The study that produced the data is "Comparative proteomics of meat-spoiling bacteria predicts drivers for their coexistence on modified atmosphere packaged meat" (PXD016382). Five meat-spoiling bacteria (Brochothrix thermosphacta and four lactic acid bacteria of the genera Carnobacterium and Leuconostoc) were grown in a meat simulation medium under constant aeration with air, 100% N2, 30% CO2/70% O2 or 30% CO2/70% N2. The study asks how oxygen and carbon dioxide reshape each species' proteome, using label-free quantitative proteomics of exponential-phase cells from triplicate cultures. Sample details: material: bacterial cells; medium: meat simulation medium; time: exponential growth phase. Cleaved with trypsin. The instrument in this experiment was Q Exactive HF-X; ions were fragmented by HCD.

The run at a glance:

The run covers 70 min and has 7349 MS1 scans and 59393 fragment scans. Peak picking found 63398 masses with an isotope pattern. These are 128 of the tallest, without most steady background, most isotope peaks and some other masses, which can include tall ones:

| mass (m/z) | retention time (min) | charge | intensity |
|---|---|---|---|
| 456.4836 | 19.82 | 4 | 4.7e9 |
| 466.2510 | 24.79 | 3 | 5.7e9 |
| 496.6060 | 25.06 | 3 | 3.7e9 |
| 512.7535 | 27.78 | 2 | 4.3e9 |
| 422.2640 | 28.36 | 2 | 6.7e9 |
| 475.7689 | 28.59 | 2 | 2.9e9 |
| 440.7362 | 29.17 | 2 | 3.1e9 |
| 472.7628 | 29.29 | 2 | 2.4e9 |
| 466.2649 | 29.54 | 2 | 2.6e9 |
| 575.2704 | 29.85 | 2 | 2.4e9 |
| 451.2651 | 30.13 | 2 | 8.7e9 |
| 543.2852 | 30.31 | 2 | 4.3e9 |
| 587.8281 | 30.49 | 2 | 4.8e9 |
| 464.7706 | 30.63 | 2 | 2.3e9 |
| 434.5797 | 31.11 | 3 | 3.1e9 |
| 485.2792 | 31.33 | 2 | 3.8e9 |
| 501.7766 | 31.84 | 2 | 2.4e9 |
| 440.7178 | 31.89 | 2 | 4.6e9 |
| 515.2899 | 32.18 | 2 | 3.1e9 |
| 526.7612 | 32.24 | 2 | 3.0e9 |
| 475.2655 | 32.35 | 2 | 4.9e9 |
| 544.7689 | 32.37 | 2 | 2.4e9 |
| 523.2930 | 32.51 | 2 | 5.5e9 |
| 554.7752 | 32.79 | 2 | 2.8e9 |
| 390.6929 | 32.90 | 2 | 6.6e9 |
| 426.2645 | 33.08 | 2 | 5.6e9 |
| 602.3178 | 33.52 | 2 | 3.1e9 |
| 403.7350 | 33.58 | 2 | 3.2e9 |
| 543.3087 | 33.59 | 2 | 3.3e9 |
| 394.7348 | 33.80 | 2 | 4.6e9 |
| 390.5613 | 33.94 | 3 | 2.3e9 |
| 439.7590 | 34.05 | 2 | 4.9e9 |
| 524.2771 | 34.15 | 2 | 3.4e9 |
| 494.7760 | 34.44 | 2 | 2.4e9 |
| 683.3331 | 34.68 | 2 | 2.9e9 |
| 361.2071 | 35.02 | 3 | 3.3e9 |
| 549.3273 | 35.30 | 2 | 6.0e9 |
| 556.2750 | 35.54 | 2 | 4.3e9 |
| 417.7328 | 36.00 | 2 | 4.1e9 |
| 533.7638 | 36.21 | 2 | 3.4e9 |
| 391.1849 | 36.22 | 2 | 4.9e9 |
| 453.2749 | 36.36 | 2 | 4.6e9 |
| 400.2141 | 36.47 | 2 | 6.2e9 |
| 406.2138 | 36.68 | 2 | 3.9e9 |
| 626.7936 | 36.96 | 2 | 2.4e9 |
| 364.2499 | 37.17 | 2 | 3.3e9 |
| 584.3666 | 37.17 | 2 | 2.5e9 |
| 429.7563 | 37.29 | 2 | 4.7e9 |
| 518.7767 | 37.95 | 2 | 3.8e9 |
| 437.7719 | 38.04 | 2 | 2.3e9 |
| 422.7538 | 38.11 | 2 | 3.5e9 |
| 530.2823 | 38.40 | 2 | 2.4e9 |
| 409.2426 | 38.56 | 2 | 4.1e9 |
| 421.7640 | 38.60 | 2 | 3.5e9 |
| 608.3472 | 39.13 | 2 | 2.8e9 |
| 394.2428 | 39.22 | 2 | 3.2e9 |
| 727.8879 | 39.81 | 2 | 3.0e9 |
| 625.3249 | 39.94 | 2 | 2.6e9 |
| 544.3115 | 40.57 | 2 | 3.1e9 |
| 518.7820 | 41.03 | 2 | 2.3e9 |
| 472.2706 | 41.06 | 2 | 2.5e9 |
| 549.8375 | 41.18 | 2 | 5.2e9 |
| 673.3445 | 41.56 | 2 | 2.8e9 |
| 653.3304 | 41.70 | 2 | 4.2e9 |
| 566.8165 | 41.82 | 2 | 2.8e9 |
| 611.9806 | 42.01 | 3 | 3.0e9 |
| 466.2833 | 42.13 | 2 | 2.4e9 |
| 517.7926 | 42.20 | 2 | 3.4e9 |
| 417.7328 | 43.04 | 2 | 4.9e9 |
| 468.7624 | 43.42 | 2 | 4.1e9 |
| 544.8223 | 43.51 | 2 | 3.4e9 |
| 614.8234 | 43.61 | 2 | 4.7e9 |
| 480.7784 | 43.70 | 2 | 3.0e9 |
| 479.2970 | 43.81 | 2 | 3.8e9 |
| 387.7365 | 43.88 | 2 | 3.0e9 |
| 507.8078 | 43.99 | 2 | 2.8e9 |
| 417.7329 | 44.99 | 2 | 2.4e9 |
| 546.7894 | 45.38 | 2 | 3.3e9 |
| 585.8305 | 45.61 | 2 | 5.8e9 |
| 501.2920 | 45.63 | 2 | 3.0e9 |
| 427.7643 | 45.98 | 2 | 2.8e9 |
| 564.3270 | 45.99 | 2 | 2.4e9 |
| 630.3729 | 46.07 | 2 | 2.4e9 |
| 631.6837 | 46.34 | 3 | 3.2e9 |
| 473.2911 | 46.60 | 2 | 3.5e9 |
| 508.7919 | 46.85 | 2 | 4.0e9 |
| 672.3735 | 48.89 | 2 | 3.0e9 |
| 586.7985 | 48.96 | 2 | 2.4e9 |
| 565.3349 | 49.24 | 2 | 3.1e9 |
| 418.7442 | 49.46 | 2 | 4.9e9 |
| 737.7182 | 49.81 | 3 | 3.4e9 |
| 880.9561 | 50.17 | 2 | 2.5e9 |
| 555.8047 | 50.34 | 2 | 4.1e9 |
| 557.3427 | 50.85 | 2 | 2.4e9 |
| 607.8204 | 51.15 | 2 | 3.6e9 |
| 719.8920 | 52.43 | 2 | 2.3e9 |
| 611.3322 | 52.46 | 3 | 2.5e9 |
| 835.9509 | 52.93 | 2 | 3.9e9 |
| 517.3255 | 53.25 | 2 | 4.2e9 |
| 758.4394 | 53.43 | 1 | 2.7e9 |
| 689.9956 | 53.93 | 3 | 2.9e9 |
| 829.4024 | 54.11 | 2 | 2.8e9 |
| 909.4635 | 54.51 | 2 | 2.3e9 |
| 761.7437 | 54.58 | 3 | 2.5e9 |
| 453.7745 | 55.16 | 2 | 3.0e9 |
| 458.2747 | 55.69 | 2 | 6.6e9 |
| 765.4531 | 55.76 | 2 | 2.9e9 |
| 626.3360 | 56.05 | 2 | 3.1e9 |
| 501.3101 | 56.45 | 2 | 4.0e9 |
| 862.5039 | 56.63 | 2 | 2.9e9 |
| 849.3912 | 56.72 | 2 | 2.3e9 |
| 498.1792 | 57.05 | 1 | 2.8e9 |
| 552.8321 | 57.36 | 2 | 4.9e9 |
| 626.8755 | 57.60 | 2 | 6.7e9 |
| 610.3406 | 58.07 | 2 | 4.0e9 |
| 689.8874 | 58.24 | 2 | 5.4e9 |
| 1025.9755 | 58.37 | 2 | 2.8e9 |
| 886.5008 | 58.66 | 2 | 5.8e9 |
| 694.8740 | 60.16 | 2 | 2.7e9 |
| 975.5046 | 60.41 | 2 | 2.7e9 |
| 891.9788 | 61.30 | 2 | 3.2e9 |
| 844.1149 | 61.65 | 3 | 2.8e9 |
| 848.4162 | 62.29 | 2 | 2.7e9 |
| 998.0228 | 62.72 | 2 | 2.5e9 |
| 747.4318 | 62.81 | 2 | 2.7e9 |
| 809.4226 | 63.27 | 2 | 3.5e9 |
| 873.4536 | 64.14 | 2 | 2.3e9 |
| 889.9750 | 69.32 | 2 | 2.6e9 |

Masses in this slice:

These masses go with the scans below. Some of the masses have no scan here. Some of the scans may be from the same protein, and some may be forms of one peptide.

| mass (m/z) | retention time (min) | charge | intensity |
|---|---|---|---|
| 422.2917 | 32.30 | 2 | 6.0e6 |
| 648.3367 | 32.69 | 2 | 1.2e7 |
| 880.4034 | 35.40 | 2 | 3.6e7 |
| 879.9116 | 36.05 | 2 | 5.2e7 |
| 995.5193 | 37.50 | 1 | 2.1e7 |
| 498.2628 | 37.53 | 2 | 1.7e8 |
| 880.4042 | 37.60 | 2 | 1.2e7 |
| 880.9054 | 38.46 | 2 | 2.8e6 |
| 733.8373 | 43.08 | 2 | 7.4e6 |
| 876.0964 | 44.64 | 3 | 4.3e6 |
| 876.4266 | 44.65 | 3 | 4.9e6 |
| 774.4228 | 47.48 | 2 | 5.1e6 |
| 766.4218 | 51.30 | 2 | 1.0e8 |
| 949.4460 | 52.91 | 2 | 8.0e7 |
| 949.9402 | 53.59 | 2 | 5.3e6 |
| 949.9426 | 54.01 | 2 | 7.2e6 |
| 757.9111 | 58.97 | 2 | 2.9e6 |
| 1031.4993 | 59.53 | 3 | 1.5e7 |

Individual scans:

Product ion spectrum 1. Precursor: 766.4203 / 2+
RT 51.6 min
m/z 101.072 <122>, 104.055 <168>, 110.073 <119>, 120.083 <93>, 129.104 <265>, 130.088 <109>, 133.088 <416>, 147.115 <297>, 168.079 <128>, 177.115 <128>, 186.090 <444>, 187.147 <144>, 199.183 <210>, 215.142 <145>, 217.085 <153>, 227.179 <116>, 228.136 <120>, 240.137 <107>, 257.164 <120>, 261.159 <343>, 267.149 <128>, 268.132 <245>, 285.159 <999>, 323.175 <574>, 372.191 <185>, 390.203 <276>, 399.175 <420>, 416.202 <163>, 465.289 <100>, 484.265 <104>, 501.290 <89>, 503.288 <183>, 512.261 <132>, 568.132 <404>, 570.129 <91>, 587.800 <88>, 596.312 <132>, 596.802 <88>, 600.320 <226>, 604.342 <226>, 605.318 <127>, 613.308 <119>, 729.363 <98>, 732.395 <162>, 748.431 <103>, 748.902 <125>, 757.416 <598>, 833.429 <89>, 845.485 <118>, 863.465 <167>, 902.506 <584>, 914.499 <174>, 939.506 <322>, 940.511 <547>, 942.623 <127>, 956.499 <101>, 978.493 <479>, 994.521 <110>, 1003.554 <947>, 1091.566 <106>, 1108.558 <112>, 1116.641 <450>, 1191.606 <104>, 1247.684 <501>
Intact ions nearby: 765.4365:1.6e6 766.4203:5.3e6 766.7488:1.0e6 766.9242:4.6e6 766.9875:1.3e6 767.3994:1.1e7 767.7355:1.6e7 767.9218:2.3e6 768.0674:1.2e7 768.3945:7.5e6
Peak identities: 147.115 y1 +K | 261.159 y2 +N | 390.203 y3 +E | 503.288 y4 +I | 604.342 y5 +T | 732.395 y6 +Q | 845.485 y7 +L | 902.506 y8 +G | 1003.554 y9 +T | 1116.641 y10 +L | 1247.684 y11 +M | 186.090 b2 +QG | 285.159 b3 +V | 416.202 b4 +M | 129.104 y1-H2O | 130.088 y1-NH3 | 372.191 y3-H2O | 168.079 b2-H2O | 267.149 b3-H2O | 268.132 b3-NH3 | 399.175 b4-NH3 | 512.261 b5-NH3 | 613.308 b6-NH3 | 101.072 a1 | 257.164 a3 | 757.416 precursor-H2O++ | 187.147 internal LT-CO | 215.142 internal LT | 104.055 M immonium
Potential peptides:
  QGVMLTGLQTIENK, 99%
Source protein: dextransucrase (KIJ07_01180, A0ABS7V231)

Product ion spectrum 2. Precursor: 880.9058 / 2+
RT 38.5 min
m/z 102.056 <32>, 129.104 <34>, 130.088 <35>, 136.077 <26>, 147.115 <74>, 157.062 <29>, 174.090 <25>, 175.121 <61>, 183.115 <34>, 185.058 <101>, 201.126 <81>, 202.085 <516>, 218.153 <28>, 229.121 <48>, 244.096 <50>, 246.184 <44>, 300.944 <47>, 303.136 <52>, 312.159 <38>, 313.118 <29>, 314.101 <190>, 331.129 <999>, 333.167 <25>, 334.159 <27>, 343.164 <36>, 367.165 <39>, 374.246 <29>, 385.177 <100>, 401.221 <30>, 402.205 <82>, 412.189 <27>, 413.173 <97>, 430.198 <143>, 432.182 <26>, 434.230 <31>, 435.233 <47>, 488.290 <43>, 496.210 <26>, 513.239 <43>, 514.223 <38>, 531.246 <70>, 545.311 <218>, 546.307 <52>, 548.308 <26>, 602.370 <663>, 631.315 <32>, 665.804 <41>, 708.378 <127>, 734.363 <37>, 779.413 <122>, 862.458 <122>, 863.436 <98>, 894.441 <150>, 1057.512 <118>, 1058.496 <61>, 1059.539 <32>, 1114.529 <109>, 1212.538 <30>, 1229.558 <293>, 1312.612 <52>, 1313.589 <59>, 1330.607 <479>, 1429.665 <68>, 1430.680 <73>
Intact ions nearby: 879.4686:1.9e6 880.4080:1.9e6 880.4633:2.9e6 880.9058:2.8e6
Peak identities: 147.115 y1 +K | 246.184 y2 +V | 374.246 y3 +Q | 488.290 y4 +N | 545.311 y5 +G | 708.378 y6 +Y | 779.413 y7 +A | 894.441 y8 +D | 1057.512 y9 +Y | 1114.529 y10 +G | 1229.558 y11 +N[+0.9840] | 1330.607 y12 +T | 665.804 y12++ | 1429.665 y13 +V | 202.085 b2 +SN | 331.129 b3 +E | 430.198 b4 +V | 531.246 b5 +T | 129.104 y1-H2O | 130.088 y1-NH3 | 1212.538 y11-NH3 | 1313.589 y12-NH3 | 185.058 b2-NH3 | 313.118 b3-H2O | 314.101 b3-NH3 | 412.189 b4-H2O | 413.173 b4-NH3 | 513.239 b5-H2O | 514.223 b5-NH3 | 174.090 a2 | 303.136 a3 | 402.205 a4 | 183.115 internal VT-H2O | 201.126 internal VT | 229.121 internal EV | 244.096 internal NE | 343.164 internal NEV | 102.056 E immonium | 136.077 Y immonium | 1430.680 y13 iso1
Potential peptides:
  SNEVTN[+0.9840]GYDAYGNQVK at M+1, 90%
Source protein: dextransucrase (KIJ07_01180, A0ABS7V231)

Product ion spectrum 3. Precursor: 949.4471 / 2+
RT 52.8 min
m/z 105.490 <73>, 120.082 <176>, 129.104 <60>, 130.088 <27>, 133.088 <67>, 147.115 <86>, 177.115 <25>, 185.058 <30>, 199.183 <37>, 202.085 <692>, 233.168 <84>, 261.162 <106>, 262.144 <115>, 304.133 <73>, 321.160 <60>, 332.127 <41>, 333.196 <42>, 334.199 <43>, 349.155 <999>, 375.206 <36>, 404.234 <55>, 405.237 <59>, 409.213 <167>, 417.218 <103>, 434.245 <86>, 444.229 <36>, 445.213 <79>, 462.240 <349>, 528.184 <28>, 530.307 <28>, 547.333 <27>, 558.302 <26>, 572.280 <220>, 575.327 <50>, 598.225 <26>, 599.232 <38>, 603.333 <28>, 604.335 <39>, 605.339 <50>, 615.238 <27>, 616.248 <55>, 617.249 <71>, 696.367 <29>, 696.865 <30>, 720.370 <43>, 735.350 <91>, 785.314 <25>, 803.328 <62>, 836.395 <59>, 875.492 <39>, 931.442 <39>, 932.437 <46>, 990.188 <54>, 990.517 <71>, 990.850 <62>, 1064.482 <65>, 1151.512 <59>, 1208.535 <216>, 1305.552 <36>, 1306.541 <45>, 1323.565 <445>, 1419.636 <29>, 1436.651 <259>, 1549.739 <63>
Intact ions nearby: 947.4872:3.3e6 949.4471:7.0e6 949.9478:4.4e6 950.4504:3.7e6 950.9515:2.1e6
Peak identities: 147.115 y1 +K | 262.144 y2 +D | 409.213 y3 +F | 572.280 y4 +Y | 735.350 y5 +Y | 836.395 y6 +T | 1064.482 y8 +NN | 1151.512 y9 +S | 1208.535 y10 +G | 1323.565 y11 +D | 1436.651 y12 +I | 1549.739 y13 +L | 202.085 b2 +SN | 349.155 b3 +F | 462.240 b4 +L | 575.327 b5 +I | 129.104 y1-H2O | 130.088 y1-NH3 | 1305.552 y11-H2O | 1306.541 y11-NH3 | 1419.636 y12-NH3 | 185.058 b2-NH3 | 332.127 b3-NH3 | 444.229 b4-H2O | 445.213 b4-NH3 | 558.302 b5-NH3 | 321.160 a3 | 434.245 a4 | 547.333 a5 | 233.168 internal FL-CO | 261.162 internal FL | 375.206 internal NFL | 120.082 F immonium
Potential peptides:
  SNFLIDGSNNTYYFDK, 99%
Source protein: dextransucrase (KIJ07_01180, A0ABS7V231)

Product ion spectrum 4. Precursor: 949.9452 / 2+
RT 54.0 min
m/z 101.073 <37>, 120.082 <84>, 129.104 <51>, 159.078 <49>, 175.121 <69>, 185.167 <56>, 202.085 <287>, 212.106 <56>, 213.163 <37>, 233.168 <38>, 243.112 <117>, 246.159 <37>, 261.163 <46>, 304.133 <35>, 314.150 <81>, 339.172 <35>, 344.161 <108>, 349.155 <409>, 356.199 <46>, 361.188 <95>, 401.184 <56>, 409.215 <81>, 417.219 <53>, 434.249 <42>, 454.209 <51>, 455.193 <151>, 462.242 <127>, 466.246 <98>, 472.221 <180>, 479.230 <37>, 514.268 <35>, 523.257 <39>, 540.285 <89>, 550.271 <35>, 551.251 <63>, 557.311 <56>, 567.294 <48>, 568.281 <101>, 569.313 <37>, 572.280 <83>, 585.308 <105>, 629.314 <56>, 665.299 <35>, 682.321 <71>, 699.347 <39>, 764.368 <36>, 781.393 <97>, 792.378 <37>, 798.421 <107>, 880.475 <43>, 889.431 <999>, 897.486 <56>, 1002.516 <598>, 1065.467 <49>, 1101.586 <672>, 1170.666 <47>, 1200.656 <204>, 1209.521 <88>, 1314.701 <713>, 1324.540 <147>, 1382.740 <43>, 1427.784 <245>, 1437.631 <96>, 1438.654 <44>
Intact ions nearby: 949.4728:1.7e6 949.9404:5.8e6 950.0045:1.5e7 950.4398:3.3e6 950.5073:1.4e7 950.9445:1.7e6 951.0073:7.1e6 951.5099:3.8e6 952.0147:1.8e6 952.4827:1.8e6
Relative to scan 3, this peptide measures about 1.00 Da heavier. Recurring here: scan 3's b2, b3, b4, y3 and y4. Shifted by that mass: that scan's y8 to 1065.467, y10 to 1209.521, y11 to 1324.540, y12 to 1437.631.
Peak identities: 409.215 y3 +FDK | 572.280 y4 +Y | 1065.467 y8 | 1209.521 y10 +GS | 1324.540 y11 +D | 1437.631 y12 +I | 202.085 b2 +SN | 349.155 b3 +F | 462.242 b4 +L | 129.104 y1-H2O | 557.311 b5-H2O | 120.082 F immonium
Potential peptides:
  SNFLIDGSNN[+0.9840]TYYFDK, 50%
  SNFLIDGSN[+0.9840]NTYYFDK, 35%
Source protein: dextransucrase (KIJ07_01180, A0ABS7V231)

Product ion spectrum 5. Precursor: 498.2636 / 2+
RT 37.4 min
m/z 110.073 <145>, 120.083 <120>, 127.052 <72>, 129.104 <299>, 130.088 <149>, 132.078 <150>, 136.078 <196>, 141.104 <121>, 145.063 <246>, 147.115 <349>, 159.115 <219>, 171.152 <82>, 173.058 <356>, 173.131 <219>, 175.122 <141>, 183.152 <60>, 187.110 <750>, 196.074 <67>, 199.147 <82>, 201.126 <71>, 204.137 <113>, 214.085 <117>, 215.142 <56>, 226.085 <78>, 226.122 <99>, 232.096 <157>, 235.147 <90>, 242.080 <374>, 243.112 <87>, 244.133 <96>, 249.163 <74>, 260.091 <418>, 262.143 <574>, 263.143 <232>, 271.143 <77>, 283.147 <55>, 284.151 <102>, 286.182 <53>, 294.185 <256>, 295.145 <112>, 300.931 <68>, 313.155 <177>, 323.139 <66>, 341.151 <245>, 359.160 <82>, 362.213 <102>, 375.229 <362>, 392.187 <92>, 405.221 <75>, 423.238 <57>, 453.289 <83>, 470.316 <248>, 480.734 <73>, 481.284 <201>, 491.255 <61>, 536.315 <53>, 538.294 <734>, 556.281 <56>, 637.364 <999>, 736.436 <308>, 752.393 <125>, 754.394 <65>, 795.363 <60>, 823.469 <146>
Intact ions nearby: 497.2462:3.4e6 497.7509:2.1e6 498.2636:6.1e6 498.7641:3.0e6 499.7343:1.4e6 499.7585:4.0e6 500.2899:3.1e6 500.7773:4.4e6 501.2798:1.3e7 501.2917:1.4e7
Peak identities: 147.115 y1 +K | 262.143 y2 +D | 375.229 y3 +I | 538.294 y4 +Y | 637.364 y5 +V | 736.436 y6 +V | 823.469 y7 +S | 173.058 b2 +DG | 260.091 b3 +S | 359.160 b4 +V | 129.104 y1-H2O | 130.088 y1-NH3 | 244.133 y2-H2O | 242.080 b3-H2O | 341.151 b4-H2O | 145.063 a2 | 232.096 a3 | 159.115 internal SV-CO | 171.152 internal VV-CO | 187.110 internal SV | 199.147 internal VV | 235.147 internal VY-CO | 263.143 internal VY | 286.182 internal SVV | 362.213 internal VVY | 392.187 internal YID | 491.255 internal VYID | 136.078 Y immonium
Potential peptides:
  DGSVVYIDK, 99%
Source protein: dextransucrase (KIJ07_01180, A0ABS7V231)

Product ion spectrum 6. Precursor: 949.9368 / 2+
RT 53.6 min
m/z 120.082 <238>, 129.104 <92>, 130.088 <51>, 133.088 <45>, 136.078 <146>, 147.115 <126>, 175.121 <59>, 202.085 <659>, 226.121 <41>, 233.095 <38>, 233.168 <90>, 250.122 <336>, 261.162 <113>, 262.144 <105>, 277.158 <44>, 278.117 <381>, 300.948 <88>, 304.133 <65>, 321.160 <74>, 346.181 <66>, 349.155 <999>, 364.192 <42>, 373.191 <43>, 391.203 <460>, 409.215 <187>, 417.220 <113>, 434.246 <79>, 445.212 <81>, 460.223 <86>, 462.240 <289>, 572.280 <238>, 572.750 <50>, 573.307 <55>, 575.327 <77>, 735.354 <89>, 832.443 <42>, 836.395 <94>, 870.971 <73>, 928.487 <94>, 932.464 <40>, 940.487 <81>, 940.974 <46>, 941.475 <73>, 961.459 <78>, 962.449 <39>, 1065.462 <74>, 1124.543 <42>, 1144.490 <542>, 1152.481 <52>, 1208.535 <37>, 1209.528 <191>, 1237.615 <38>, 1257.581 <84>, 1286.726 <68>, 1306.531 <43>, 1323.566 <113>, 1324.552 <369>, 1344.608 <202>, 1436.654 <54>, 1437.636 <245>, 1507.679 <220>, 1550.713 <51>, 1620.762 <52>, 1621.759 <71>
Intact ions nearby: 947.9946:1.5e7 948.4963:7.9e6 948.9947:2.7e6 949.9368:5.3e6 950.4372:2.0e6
Relative to scan 3, the neutral mass is about 0.98 Da heavier. Recurring here: scan 3's b4, b5, y1, y2, y3, y4, y5 and y6. Shifted by that mass: scan 3's y8 to 1065.462, y10 to 1209.528, y11 to 1324.552, y12 to 1437.636, y13 to 1550.713.
Peak identities: 147.115 y1 +K | 262.144 y2 +D | 409.215 y3 +F | 572.280 y4 +Y | 735.354 y5 +Y | 836.395 y6 +T | 1065.462 y8 +NN[+0.9840] | 1209.528 y10 +GS | 1324.552 y11 +D | 1437.636 y12 +I | 1550.713 y13 +L | 202.085 b2 +SN | 349.155 b3 +F | 462.240 b4 +L | 575.327 b5 +I | 129.104 y1-H2O | 130.088 y1-NH3 | 391.203 y3-H2O | 1306.531 y11-H2O | 445.212 b4-NH3 | 321.160 a3 | 434.246 a4 | 233.168 internal FL-CO | 261.162 internal FL | 120.082 F immonium | 136.078 Y immonium
Potential peptides:
  SNFLIDGSNN[+0.9840]TYYFDK, 60%
  SNFLIDGSN[+0.9840]NTYYFDK, 40%
Source protein: dextransucrase (KIJ07_01180, A0ABS7V231)

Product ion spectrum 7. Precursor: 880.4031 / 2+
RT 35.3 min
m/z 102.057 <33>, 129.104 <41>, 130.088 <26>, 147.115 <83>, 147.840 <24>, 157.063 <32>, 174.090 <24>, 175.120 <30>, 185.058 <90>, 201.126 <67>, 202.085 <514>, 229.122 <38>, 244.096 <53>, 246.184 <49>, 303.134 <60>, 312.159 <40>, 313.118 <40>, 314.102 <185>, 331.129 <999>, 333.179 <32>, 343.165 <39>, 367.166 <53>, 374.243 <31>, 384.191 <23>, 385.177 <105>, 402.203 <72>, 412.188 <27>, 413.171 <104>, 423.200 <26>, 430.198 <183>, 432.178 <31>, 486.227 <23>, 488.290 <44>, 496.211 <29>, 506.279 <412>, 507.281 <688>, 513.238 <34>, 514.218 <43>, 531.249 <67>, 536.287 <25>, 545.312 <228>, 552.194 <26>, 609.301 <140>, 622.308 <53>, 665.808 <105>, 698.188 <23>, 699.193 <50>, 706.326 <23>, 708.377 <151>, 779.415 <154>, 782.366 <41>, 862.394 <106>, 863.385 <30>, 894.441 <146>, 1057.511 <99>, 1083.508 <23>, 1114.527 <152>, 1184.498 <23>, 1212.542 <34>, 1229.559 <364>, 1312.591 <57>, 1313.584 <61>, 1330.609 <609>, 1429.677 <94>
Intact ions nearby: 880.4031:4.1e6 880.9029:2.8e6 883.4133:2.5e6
Peak identities: 147.115 y1 +K | 246.184 y2 +V | 374.243 y3 +Q | 488.290 y4 +N | 545.312 y5 +G | 708.377 y6 +Y | 779.415 y7 +A | 894.441 y8 +D | 1057.511 y9 +Y | 1114.527 y10 +G | 1229.559 y11 +N[+0.9840] | 1330.609 y12 +T | 665.808 y12++ | 1429.677 y13 +V | 202.085 b2 +SN | 331.129 b3 +E | 430.198 b4 +V | 531.249 b5 +T | 129.104 y1-H2O | 130.088 y1-NH3 | 1212.542 y11-NH3 | 1312.591 y12-H2O | 1313.584 y12-NH3 | 185.058 b2-NH3 | 313.118 b3-H2O | 314.102 b3-NH3 | 412.188 b4-H2O | 413.171 b4-NH3 | 513.238 b5-H2O | 514.218 b5-NH3 | 174.090 a2 | 303.134 a3 | 402.203 a4 | 201.126 internal VT | 229.122 internal EV | 244.096 internal NE | 343.165 internal NEV | 102.057 E immonium
Potential peptides:
  SNEVTN[+0.9840]GYDAYGNQVK, 99%
Source protein: dextransucrase (KIJ07_01180, A0ABS7V231)

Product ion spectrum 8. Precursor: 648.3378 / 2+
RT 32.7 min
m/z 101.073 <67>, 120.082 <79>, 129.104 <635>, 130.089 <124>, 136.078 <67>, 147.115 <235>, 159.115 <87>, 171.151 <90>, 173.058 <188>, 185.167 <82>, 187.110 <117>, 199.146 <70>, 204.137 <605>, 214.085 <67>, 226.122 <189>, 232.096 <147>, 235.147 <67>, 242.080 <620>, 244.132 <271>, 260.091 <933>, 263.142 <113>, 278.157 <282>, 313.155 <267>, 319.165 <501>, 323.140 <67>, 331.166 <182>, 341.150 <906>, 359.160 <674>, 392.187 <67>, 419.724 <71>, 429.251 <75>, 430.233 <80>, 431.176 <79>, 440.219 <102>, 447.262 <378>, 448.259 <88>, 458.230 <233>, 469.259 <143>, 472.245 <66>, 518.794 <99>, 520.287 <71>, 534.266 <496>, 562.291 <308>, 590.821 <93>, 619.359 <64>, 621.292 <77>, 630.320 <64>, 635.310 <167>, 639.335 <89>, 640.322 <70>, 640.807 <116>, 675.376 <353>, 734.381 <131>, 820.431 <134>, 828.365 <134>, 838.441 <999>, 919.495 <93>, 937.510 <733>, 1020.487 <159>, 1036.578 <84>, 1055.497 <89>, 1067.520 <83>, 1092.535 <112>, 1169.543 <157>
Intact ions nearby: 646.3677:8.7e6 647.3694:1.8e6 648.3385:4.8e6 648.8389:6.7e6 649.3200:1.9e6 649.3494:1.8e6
Against scan 5, this peptide measures about 300.15 Da heavier. The peaks in common include scan 5's b2, b3, b4 and y1. Shifted by that mass: that scan's y2 to 562.291 (y5 here), y3 to 675.376 (y6 here), y4 to 838.441 (y7 here), y5 to 937.510 (y8 here), y6 to 1036.578 (y9 here).
Peak identities: 147.115 y1 +K | 204.137 y2 +G | 319.165 y3 +N[+0.9840] | 447.262 y4 +K | 562.291 y5 +D | 675.376 y6 +I | 838.441 y7 +Y | 419.724 y7++ | 937.510 y8 +V | 469.259 y8++ | 1036.578 y9 +V | 518.794 y9++ | 590.821 y11++ +GS | 173.058 b2 +DG | 260.091 b3 +S | 359.160 b4 +V | 458.230 b5 +V | 621.292 b6 +Y | 734.381 b7 +I | 1092.535 b10 +DKN[+0.9840] | 129.104 y1-H2O | 130.089 y1-NH3 | 187.110 y2-NH3 | 429.251 y4-H2O | 430.233 y4-NH3 | 820.431 y7-H2O | 919.495 y8-H2O | 242.080 b3-H2O | 341.150 b4-H2O | 440.219 b5-H2O | 232.096 a3 | 331.166 a4 | 639.335 precursor-H2O++ | 171.151 internal VV-CO | 199.146 internal VV | 235.147 internal VY-CO | 244.132 internal DK | 263.142 internal VY | 392.187 internal YID | 472.245 internal IDKN[+0.9840] | 520.287 internal YIDK | 136.078 Y immonium
Potential peptides:
  DGSVVYIDKN[+0.9840]GK, 99%
Source protein: dextransucrase (KIJ07_01180, A0ABS7V231)

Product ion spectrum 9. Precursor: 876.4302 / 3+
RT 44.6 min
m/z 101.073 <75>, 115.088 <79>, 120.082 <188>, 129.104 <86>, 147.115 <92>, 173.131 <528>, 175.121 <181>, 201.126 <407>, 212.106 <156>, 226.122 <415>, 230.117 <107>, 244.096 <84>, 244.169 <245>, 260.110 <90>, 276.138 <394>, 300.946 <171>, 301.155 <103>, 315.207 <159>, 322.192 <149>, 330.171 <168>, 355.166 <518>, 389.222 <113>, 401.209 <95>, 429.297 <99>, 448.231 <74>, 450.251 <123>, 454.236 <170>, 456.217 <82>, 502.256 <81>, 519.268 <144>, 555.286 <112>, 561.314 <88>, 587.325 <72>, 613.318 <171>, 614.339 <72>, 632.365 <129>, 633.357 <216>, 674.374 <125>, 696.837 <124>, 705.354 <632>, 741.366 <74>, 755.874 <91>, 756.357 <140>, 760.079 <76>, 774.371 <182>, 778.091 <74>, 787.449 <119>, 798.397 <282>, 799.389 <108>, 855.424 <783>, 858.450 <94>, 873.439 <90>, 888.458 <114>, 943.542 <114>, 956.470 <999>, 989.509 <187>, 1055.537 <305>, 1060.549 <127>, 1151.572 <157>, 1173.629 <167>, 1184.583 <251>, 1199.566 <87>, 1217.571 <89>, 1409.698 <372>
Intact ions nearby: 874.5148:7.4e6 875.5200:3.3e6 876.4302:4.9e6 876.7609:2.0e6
Peak identities: 175.121 y1 +R | 322.192 y2 +F | 450.251 y3 +Q | 613.318 y4 +Y | 741.366 y5 +Q | 798.397 y6 +G | 855.424 y7 +G | 956.470 y8 +T | 1055.537 y9 +V | 1184.583 y10 +E | 1409.698 y12 +PQ | 705.354 y12++ | 755.874 y13++ +T | 201.126 b2 +TV | 330.171 b3 +E | 401.209 b4 +A | 502.256 b5 +T | 774.371 b8 +SNA | 873.439 b9 +V | 1217.571 b12 +DQT | 519.268 y9-H2O++ | 696.837 y12-NH3++ | 756.357 b8-H2O | 1199.566 b12-H2O | 173.131 a2 | 212.106 internal QT-H2O | 226.122 internal PQ | 230.117 internal QT | 244.096 internal DQ | 276.138 internal QF | 355.166 internal PQE | 454.236 internal PQEV | 456.217 internal TPQE | 555.286 internal PQEVT | 101.073 Q immonium | 120.082 F immonium
Potential peptides:
  TVEATSNAVDQTPQEVTGGQYQFR at M+1, 99%
Source protein: dextransucrase (KIJ07_01180, A0ABS7V231)

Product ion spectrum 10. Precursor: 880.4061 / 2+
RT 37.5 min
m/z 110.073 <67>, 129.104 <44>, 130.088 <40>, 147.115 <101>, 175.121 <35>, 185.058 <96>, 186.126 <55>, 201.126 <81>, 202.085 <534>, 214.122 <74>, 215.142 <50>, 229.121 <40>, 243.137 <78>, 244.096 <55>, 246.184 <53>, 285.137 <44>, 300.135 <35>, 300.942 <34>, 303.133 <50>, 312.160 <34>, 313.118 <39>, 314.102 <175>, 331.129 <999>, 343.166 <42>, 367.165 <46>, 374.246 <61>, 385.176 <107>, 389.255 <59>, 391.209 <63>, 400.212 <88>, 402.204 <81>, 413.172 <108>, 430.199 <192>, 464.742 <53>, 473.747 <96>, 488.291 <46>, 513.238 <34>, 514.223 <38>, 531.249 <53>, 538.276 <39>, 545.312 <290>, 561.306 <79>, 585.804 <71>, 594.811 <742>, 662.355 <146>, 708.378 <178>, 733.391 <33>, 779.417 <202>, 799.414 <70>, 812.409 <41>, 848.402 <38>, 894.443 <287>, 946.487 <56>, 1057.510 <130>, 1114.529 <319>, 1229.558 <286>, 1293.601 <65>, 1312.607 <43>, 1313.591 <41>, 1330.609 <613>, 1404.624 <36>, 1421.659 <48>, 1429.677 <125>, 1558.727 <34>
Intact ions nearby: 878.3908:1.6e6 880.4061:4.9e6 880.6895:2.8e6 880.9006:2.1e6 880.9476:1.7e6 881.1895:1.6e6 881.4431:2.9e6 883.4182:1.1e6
The same precursor as scan 7, but 2 min later. Shared peaks include that scan's y6, y7, y8, y9, y10, y11, y12 and y13.
Peak identities: 147.115 y1 +K | 246.184 y2 +V | 374.246 y3 +Q | 488.291 y4 +N | 545.312 y5 +G | 708.378 y6 +Y | 779.417 y7 +A | 894.443 y8 +D | 1057.510 y9 +Y | 1114.529 y10 +G | 1229.558 y11 +N[+0.9840] | 1330.609 y12 +T | 1429.677 y13 +V | 1558.727 y14 +E | 202.085 b2 +SN | 331.129 b3 +E | 430.199 b4 +V | 531.249 b5 +T | 129.104 y1-H2O | 130.088 y1-NH3 | 1312.607 y12-H2O | 1313.591 y12-NH3 | 185.058 b2-NH3 | 313.118 b3-H2O | 314.102 b3-NH3 | 413.172 b4-NH3 | 513.238 b5-H2O | 514.223 b5-NH3 | 303.133 a3 | 402.204 a4 | 201.126 internal VT | 229.121 internal EV | 244.096 internal NE | 300.135 internal GNQ | 343.166 internal NEV
Potential peptides:
  SNEVTN[+0.9840]GYDAYGNQVK, 99%
Source protein: dextransucrase (KIJ07_01180, A0ABS7V231)

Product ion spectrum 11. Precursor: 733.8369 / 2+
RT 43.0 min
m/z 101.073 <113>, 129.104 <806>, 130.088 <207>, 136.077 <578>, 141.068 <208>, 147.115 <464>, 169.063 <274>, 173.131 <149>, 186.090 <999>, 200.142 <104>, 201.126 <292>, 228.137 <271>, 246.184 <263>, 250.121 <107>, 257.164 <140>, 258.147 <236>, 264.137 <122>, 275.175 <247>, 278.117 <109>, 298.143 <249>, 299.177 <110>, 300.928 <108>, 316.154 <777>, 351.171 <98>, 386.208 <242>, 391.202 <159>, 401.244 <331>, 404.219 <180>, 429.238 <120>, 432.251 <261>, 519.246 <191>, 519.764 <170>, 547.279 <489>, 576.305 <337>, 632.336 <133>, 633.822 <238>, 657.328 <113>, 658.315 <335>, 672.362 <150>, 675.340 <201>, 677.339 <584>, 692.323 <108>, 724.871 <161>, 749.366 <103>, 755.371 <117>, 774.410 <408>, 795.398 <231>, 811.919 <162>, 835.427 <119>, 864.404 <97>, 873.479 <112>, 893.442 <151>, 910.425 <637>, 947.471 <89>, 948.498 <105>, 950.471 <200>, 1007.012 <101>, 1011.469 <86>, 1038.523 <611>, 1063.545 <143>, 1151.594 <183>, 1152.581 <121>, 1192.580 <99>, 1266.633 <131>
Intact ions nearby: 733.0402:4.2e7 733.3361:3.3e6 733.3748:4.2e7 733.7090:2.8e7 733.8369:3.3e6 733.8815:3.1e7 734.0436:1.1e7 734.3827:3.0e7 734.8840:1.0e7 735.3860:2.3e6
Peak identities: 749.366 y6 | 864.404 y7 +D | 1011.469 y8 +F | 101.073 a1 | 264.137 a2 | 136.077 Y immonium
Potential peptides:
  QYYFDEQGLM[+15.9949]R at M+1, 35%
Source protein: dextransucrase (KIJ07_01180, A0ABS7V231), if the peptide is right

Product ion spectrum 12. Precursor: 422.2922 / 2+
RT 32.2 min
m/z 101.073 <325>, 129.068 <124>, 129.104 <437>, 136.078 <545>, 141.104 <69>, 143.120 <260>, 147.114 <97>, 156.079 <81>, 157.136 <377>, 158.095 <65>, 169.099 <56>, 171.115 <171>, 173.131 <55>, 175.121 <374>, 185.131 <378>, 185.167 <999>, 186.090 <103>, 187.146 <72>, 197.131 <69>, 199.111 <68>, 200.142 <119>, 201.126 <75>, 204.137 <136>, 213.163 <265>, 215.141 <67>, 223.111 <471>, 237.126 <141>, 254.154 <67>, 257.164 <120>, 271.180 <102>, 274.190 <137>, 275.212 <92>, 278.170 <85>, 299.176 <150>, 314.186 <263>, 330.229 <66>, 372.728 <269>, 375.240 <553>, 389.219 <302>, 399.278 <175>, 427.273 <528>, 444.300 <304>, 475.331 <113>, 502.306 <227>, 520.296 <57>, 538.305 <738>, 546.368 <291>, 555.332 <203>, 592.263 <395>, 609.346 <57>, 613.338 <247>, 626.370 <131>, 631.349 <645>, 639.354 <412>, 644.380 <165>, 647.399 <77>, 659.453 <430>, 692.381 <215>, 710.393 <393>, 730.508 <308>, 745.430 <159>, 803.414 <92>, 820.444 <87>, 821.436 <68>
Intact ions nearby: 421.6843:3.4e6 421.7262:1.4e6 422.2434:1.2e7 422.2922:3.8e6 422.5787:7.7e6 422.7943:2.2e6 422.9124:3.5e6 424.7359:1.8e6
Peak identities: 147.114 y1 +K | 275.212 y2 +K | 475.331 y4 +SI | 546.368 y5 +A | 659.453 y6 +I | 330.229 y6++ | 185.131 b2 +IA | 129.104 y1-H2O | 157.136 a2
Potential peptides:
  IAIASIKK, 90%
Source protein: dextransucrase (KIJ07_01180, A0ABS7V231)
Looks chimeric with: KGAGIQATYTVR, charge 3, m/z 422.24; its peaks: 175.121 y1 | 257.164 b3 | 274.190 y2 | 314.186 b4 | 375.240 y3 | 427.273 b5 | 538.305 y4 | 555.332 b6 | 626.370 b7 | 639.354 y5 | 710.393 y6

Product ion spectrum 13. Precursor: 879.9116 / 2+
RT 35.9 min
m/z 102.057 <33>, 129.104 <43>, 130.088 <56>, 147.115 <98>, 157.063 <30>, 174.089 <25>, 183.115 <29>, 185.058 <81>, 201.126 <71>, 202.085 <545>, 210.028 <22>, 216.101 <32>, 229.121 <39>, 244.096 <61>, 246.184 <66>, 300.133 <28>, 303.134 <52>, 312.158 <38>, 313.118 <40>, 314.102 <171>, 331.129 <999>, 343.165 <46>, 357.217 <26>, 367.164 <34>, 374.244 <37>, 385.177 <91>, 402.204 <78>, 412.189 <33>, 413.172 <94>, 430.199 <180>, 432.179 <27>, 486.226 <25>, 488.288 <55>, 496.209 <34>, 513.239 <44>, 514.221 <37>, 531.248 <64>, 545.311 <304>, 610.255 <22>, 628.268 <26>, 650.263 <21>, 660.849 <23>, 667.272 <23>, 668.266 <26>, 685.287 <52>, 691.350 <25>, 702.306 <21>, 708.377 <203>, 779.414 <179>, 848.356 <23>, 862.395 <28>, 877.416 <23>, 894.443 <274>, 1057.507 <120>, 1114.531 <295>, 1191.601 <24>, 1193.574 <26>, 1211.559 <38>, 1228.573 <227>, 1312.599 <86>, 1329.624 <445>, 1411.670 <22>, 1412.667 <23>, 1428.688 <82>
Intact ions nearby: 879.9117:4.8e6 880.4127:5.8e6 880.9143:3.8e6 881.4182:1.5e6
Relative to scan 7, this peptide measures about 0.98 Da lighter. Recurring here: that scan's y3, y4, y5, y6, y7, y8, y9 and y10. Shifted by that mass: scan 7's y11 to 1228.573, y12 to 1329.624, y13 to 1428.688.
Peak identities: 147.115 y1 +K | 246.184 y2 +V | 374.244 y3 +Q | 488.288 y4 +N | 545.311 y5 +G | 708.377 y6 +Y | 779.414 y7 +A | 894.443 y8 +D | 1057.507 y9 +Y | 1114.531 y10 +G | 1228.573 y11 +N | 1329.624 y12 +T | 1428.688 y13 +V | 202.085 b2 +SN | 331.129 b3 +E | 430.199 b4 +V | 531.248 b5 +T | 129.104 y1-H2O | 130.088 y1-NH3 | 357.217 y3-NH3 | 691.350 y6-NH3 | 877.416 y8-NH3 | 1312.599 y12-NH3 | 1411.670 y13-NH3 | 185.058 b2-NH3 | 313.118 b3-H2O | 314.102 b3-NH3 | 412.189 b4-H2O | 413.172 b4-NH3 | 513.239 b5-H2O | 514.221 b5-NH3 | 628.268 b6-NH3 | 685.287 b7-NH3 | 848.356 b8-NH3 | 174.089 a2 | 303.134 a3 | 402.204 a4 | 183.115 internal VT-H2O | 201.126 internal VT | 216.101 internal TN | 229.121 internal EV | 244.096 internal NE | 300.133 internal GNQ | 343.165 internal NEV | 102.057 E immonium | 1412.667 y13-NH3 iso1
Potential peptides:
  SNEVTNGYDAYGNQVK, 99%
Source protein: dextransucrase (KIJ07_01180, A0ABS7V231)

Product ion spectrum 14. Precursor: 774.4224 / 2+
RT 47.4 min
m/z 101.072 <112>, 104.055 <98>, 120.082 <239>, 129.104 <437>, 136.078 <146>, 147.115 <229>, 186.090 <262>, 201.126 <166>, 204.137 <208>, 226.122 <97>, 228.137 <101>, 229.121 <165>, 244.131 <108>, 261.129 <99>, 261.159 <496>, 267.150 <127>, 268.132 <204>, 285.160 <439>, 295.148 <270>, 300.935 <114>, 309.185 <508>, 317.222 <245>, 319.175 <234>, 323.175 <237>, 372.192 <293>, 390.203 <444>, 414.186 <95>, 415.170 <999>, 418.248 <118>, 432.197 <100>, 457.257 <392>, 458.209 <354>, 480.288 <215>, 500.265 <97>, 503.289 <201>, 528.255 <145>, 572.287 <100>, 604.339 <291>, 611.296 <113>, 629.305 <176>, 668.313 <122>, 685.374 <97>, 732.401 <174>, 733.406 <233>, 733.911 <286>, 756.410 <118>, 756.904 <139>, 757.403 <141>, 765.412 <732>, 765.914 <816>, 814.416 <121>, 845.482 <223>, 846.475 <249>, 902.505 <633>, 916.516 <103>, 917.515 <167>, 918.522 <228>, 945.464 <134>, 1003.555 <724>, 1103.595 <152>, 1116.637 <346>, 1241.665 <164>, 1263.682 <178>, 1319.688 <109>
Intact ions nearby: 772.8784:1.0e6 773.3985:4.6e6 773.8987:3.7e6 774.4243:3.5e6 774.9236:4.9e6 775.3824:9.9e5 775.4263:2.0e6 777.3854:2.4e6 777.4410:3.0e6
Compared with scan 1, the neutral mass is about 16.00 Da heavier. Shared peaks include scan 1's y3, y4, y5, y6, y7, y8, y9 and y10. Moved by the same mass: scan 1's b4 to 432.197, y11 to 1263.682.
Peak identities: 147.115 y1 +K | 261.159 y2 +N | 390.203 y3 +E | 503.289 y4 +I | 604.339 y5 +T | 732.401 y6 +Q | 845.482 y7 +L | 902.505 y8 +G | 1003.555 y9 +T | 1116.637 y10 +L | 1263.682 y11 +M[+15.9949] | 186.090 b2 +QG | 285.160 b3 +V | 432.197 b4 +M[+15.9949] | 129.104 y1-H2O | 244.131 y2-NH3 | 372.192 y3-H2O | 267.150 b3-H2O | 268.132 b3-NH3 | 414.186 b4-H2O | 415.170 b4-NH3 | 528.255 b5-NH3 | 629.305 b6-NH3 | 101.072 a1 | 765.412 precursor-H2O++ | 261.129 internal M[+15.9949]L | 104.055 M immonium | 765.914 precursor-H2O++ iso1
Potential peptides:
  QGVM[+15.9949]LTGLQTIENK, 99%
Source protein: dextransucrase (KIJ07_01180, A0ABS7V231)
Looks chimeric with: LAMSAEMEIDPQGR, charge 2, m/z 774.37; its peaks: 457.257 y4 | 572.287 y5 | 685.374 y6 | 814.416 y7 | 945.464 y8

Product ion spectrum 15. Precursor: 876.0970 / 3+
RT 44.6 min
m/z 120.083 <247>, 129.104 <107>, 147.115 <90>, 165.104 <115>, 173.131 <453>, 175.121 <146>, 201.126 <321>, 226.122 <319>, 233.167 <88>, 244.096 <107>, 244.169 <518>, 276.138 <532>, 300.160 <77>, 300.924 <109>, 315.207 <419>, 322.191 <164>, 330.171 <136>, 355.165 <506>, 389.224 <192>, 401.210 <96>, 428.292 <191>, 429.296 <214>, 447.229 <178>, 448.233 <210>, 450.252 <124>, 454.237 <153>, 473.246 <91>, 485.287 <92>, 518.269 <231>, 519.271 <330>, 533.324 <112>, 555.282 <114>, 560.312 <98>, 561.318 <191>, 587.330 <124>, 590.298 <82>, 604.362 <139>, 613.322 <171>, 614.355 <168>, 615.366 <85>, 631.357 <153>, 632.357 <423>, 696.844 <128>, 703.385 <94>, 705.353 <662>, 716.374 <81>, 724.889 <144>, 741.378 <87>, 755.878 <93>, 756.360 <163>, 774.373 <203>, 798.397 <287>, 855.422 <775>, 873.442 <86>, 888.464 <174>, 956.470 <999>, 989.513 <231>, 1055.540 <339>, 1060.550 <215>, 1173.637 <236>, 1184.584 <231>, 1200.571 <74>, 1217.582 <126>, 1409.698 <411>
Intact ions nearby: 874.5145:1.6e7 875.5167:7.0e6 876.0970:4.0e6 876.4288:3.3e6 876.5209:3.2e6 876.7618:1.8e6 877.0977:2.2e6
Peak identities: 175.121 y1 +R | 322.191 y2 +F | 450.252 y3 +Q | 613.322 y4 +Y | 741.378 y5 +Q | 798.397 y6 +G | 855.422 y7 +G | 956.470 y8 +T | 1055.540 y9 +V | 1184.584 y10 +E | 1409.698 y12 +PQ | 705.353 y12++ | 755.878 y13++ +T | 201.126 b2 +TV | 330.171 b3 +E | 401.210 b4 +A | 774.373 b8 | 873.442 b9 +V | 1217.582 b12 +DQT | 519.271 y9-H2O++ | 696.844 y12-NH3++ | 756.360 b8-H2O | 173.131 a2 | 226.122 internal PQ | 244.096 internal DQ | 276.138 internal QF | 300.160 internal VEA | 355.165 internal PQE | 454.237 internal PQEV | 555.282 internal PQEVT | 120.083 F immonium
Potential peptides:
  TVEATSNAVDQTPQEVTGGQYQFR, 99%
Source protein: dextransucrase (KIJ07_01180, A0ABS7V231)

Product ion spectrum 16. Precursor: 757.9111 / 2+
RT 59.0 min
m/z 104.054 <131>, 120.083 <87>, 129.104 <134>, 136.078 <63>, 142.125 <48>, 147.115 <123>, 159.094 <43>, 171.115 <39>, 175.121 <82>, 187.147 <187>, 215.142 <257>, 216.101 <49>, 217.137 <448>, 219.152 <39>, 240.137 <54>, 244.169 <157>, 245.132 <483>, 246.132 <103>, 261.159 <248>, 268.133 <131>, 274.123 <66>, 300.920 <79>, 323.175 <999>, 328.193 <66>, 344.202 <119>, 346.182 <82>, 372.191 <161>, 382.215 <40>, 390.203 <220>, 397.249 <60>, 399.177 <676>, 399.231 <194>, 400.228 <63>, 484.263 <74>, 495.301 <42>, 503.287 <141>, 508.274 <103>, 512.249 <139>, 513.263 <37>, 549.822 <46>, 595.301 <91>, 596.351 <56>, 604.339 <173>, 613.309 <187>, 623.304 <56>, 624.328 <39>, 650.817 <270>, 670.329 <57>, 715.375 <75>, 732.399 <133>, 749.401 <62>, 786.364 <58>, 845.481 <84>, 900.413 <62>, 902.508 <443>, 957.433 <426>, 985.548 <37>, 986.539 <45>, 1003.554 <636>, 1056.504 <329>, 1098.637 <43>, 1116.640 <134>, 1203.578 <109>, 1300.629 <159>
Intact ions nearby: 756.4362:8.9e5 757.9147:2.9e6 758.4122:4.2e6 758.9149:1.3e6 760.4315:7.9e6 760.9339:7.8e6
Relative to scan 1, this peptide measures about 17.02 Da lighter. The peaks in common include scan 1's y3, y4, y5, y6, y7, y8, y9 and y10. Moved by the same mass: that scan's b3 to 268.133, b4 to 399.177.
Peak identities: 147.115 y1 +K | 261.159 y2 +N | 390.203 y3 +E | 503.287 y4 +I | 604.339 y5 +T | 732.399 y6 +Q | 845.481 y7 +L | 902.508 y8 +G | 1003.554 y9 +T | 1116.640 y10 +L | 268.133 b3 +[-17.0265]-QGV | 399.177 b4 +M | 613.309 b6 +LT | 670.329 b7 +G | 129.104 y1-H2O | 372.191 y3-H2O | 715.375 y6-NH3 | 985.548 y9-H2O | 986.539 y9-NH3 | 1098.637 y10-H2O | 549.822 y10-H2O++ | 595.301 b6-H2O | 240.137 a3 | 749.401 precursor-NH3++ | 171.115 internal GL | 187.147 internal LT-CO | 215.142 internal LT | 344.202 internal VML | 346.182 internal MLT | 104.054 M immonium
Potential peptides:
  [-17.0265]-QGVMLTGLQTIENK, 99%
Source protein: dextransucrase (KIJ07_01180, A0ABS7V231)

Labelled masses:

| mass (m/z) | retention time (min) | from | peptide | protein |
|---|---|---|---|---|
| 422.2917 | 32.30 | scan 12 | IAIASIKK | dextransucrase (A0ABS7V231) |
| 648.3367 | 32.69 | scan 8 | DGSVVYIDKN[+0.9840]GK | dextransucrase (A0ABS7V231) |
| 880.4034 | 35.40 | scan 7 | SNEVTN[+0.9840]GYDAYGNQVK | dextransucrase (A0ABS7V231) |
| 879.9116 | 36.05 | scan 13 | SNEVTNGYDAYGNQVK | dextransucrase (A0ABS7V231) |
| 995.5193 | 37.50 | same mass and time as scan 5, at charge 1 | DGSVVYIDK | dextransucrase (A0ABS7V231) |
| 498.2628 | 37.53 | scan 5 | DGSVVYIDK | dextransucrase (A0ABS7V231) |
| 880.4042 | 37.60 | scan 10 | SNEVTN[+0.9840]GYDAYGNQVK | dextransucrase (A0ABS7V231) |
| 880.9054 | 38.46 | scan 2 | SNEVTN[+0.9840]GYDAYGNQVK at M+1 | dextransucrase (A0ABS7V231) |
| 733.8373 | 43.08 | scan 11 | QYYFDEQGLM[+15.9949]R at M+1 (only a guess) | dextransucrase (A0ABS7V231), if the peptide is right |
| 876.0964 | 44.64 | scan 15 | TVEATSNAVDQTPQEVTGGQYQFR | dextransucrase (A0ABS7V231) |
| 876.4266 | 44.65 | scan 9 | TVEATSNAVDQTPQEVTGGQYQFR at M+1 | dextransucrase (A0ABS7V231) |
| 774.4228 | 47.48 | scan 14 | QGVM[+15.9949]LTGLQTIENK | dextransucrase (A0ABS7V231) |
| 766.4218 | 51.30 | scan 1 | QGVMLTGLQTIENK | dextransucrase (A0ABS7V231) |
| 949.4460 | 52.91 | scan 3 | SNFLIDGSNNTYYFDK | dextransucrase (A0ABS7V231) |
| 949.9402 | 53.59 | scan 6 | SNFLIDGSNN[+0.9840]TYYFDK (site uncertain) | dextransucrase (A0ABS7V231) |
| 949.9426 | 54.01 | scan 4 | SNFLIDGSNN[+0.9840]TYYFDK (site uncertain) | dextransucrase (A0ABS7V231) |
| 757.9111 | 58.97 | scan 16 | [-17.0265]-QGVMLTGLQTIENK | dextransucrase (A0ABS7V231) |
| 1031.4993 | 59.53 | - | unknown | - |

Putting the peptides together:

- Scans 1, 2, 3, 4, 5, 6, 7, 8, 9, 10, 12, 13, 14, 15 and 16: 7 peptides of dextransucrase (KIJ07_01180, A0ABS7V231). These scans cover residues 62-69, 112-147 and 198-243 of its 1870 residues. Scan 11 may belong here too.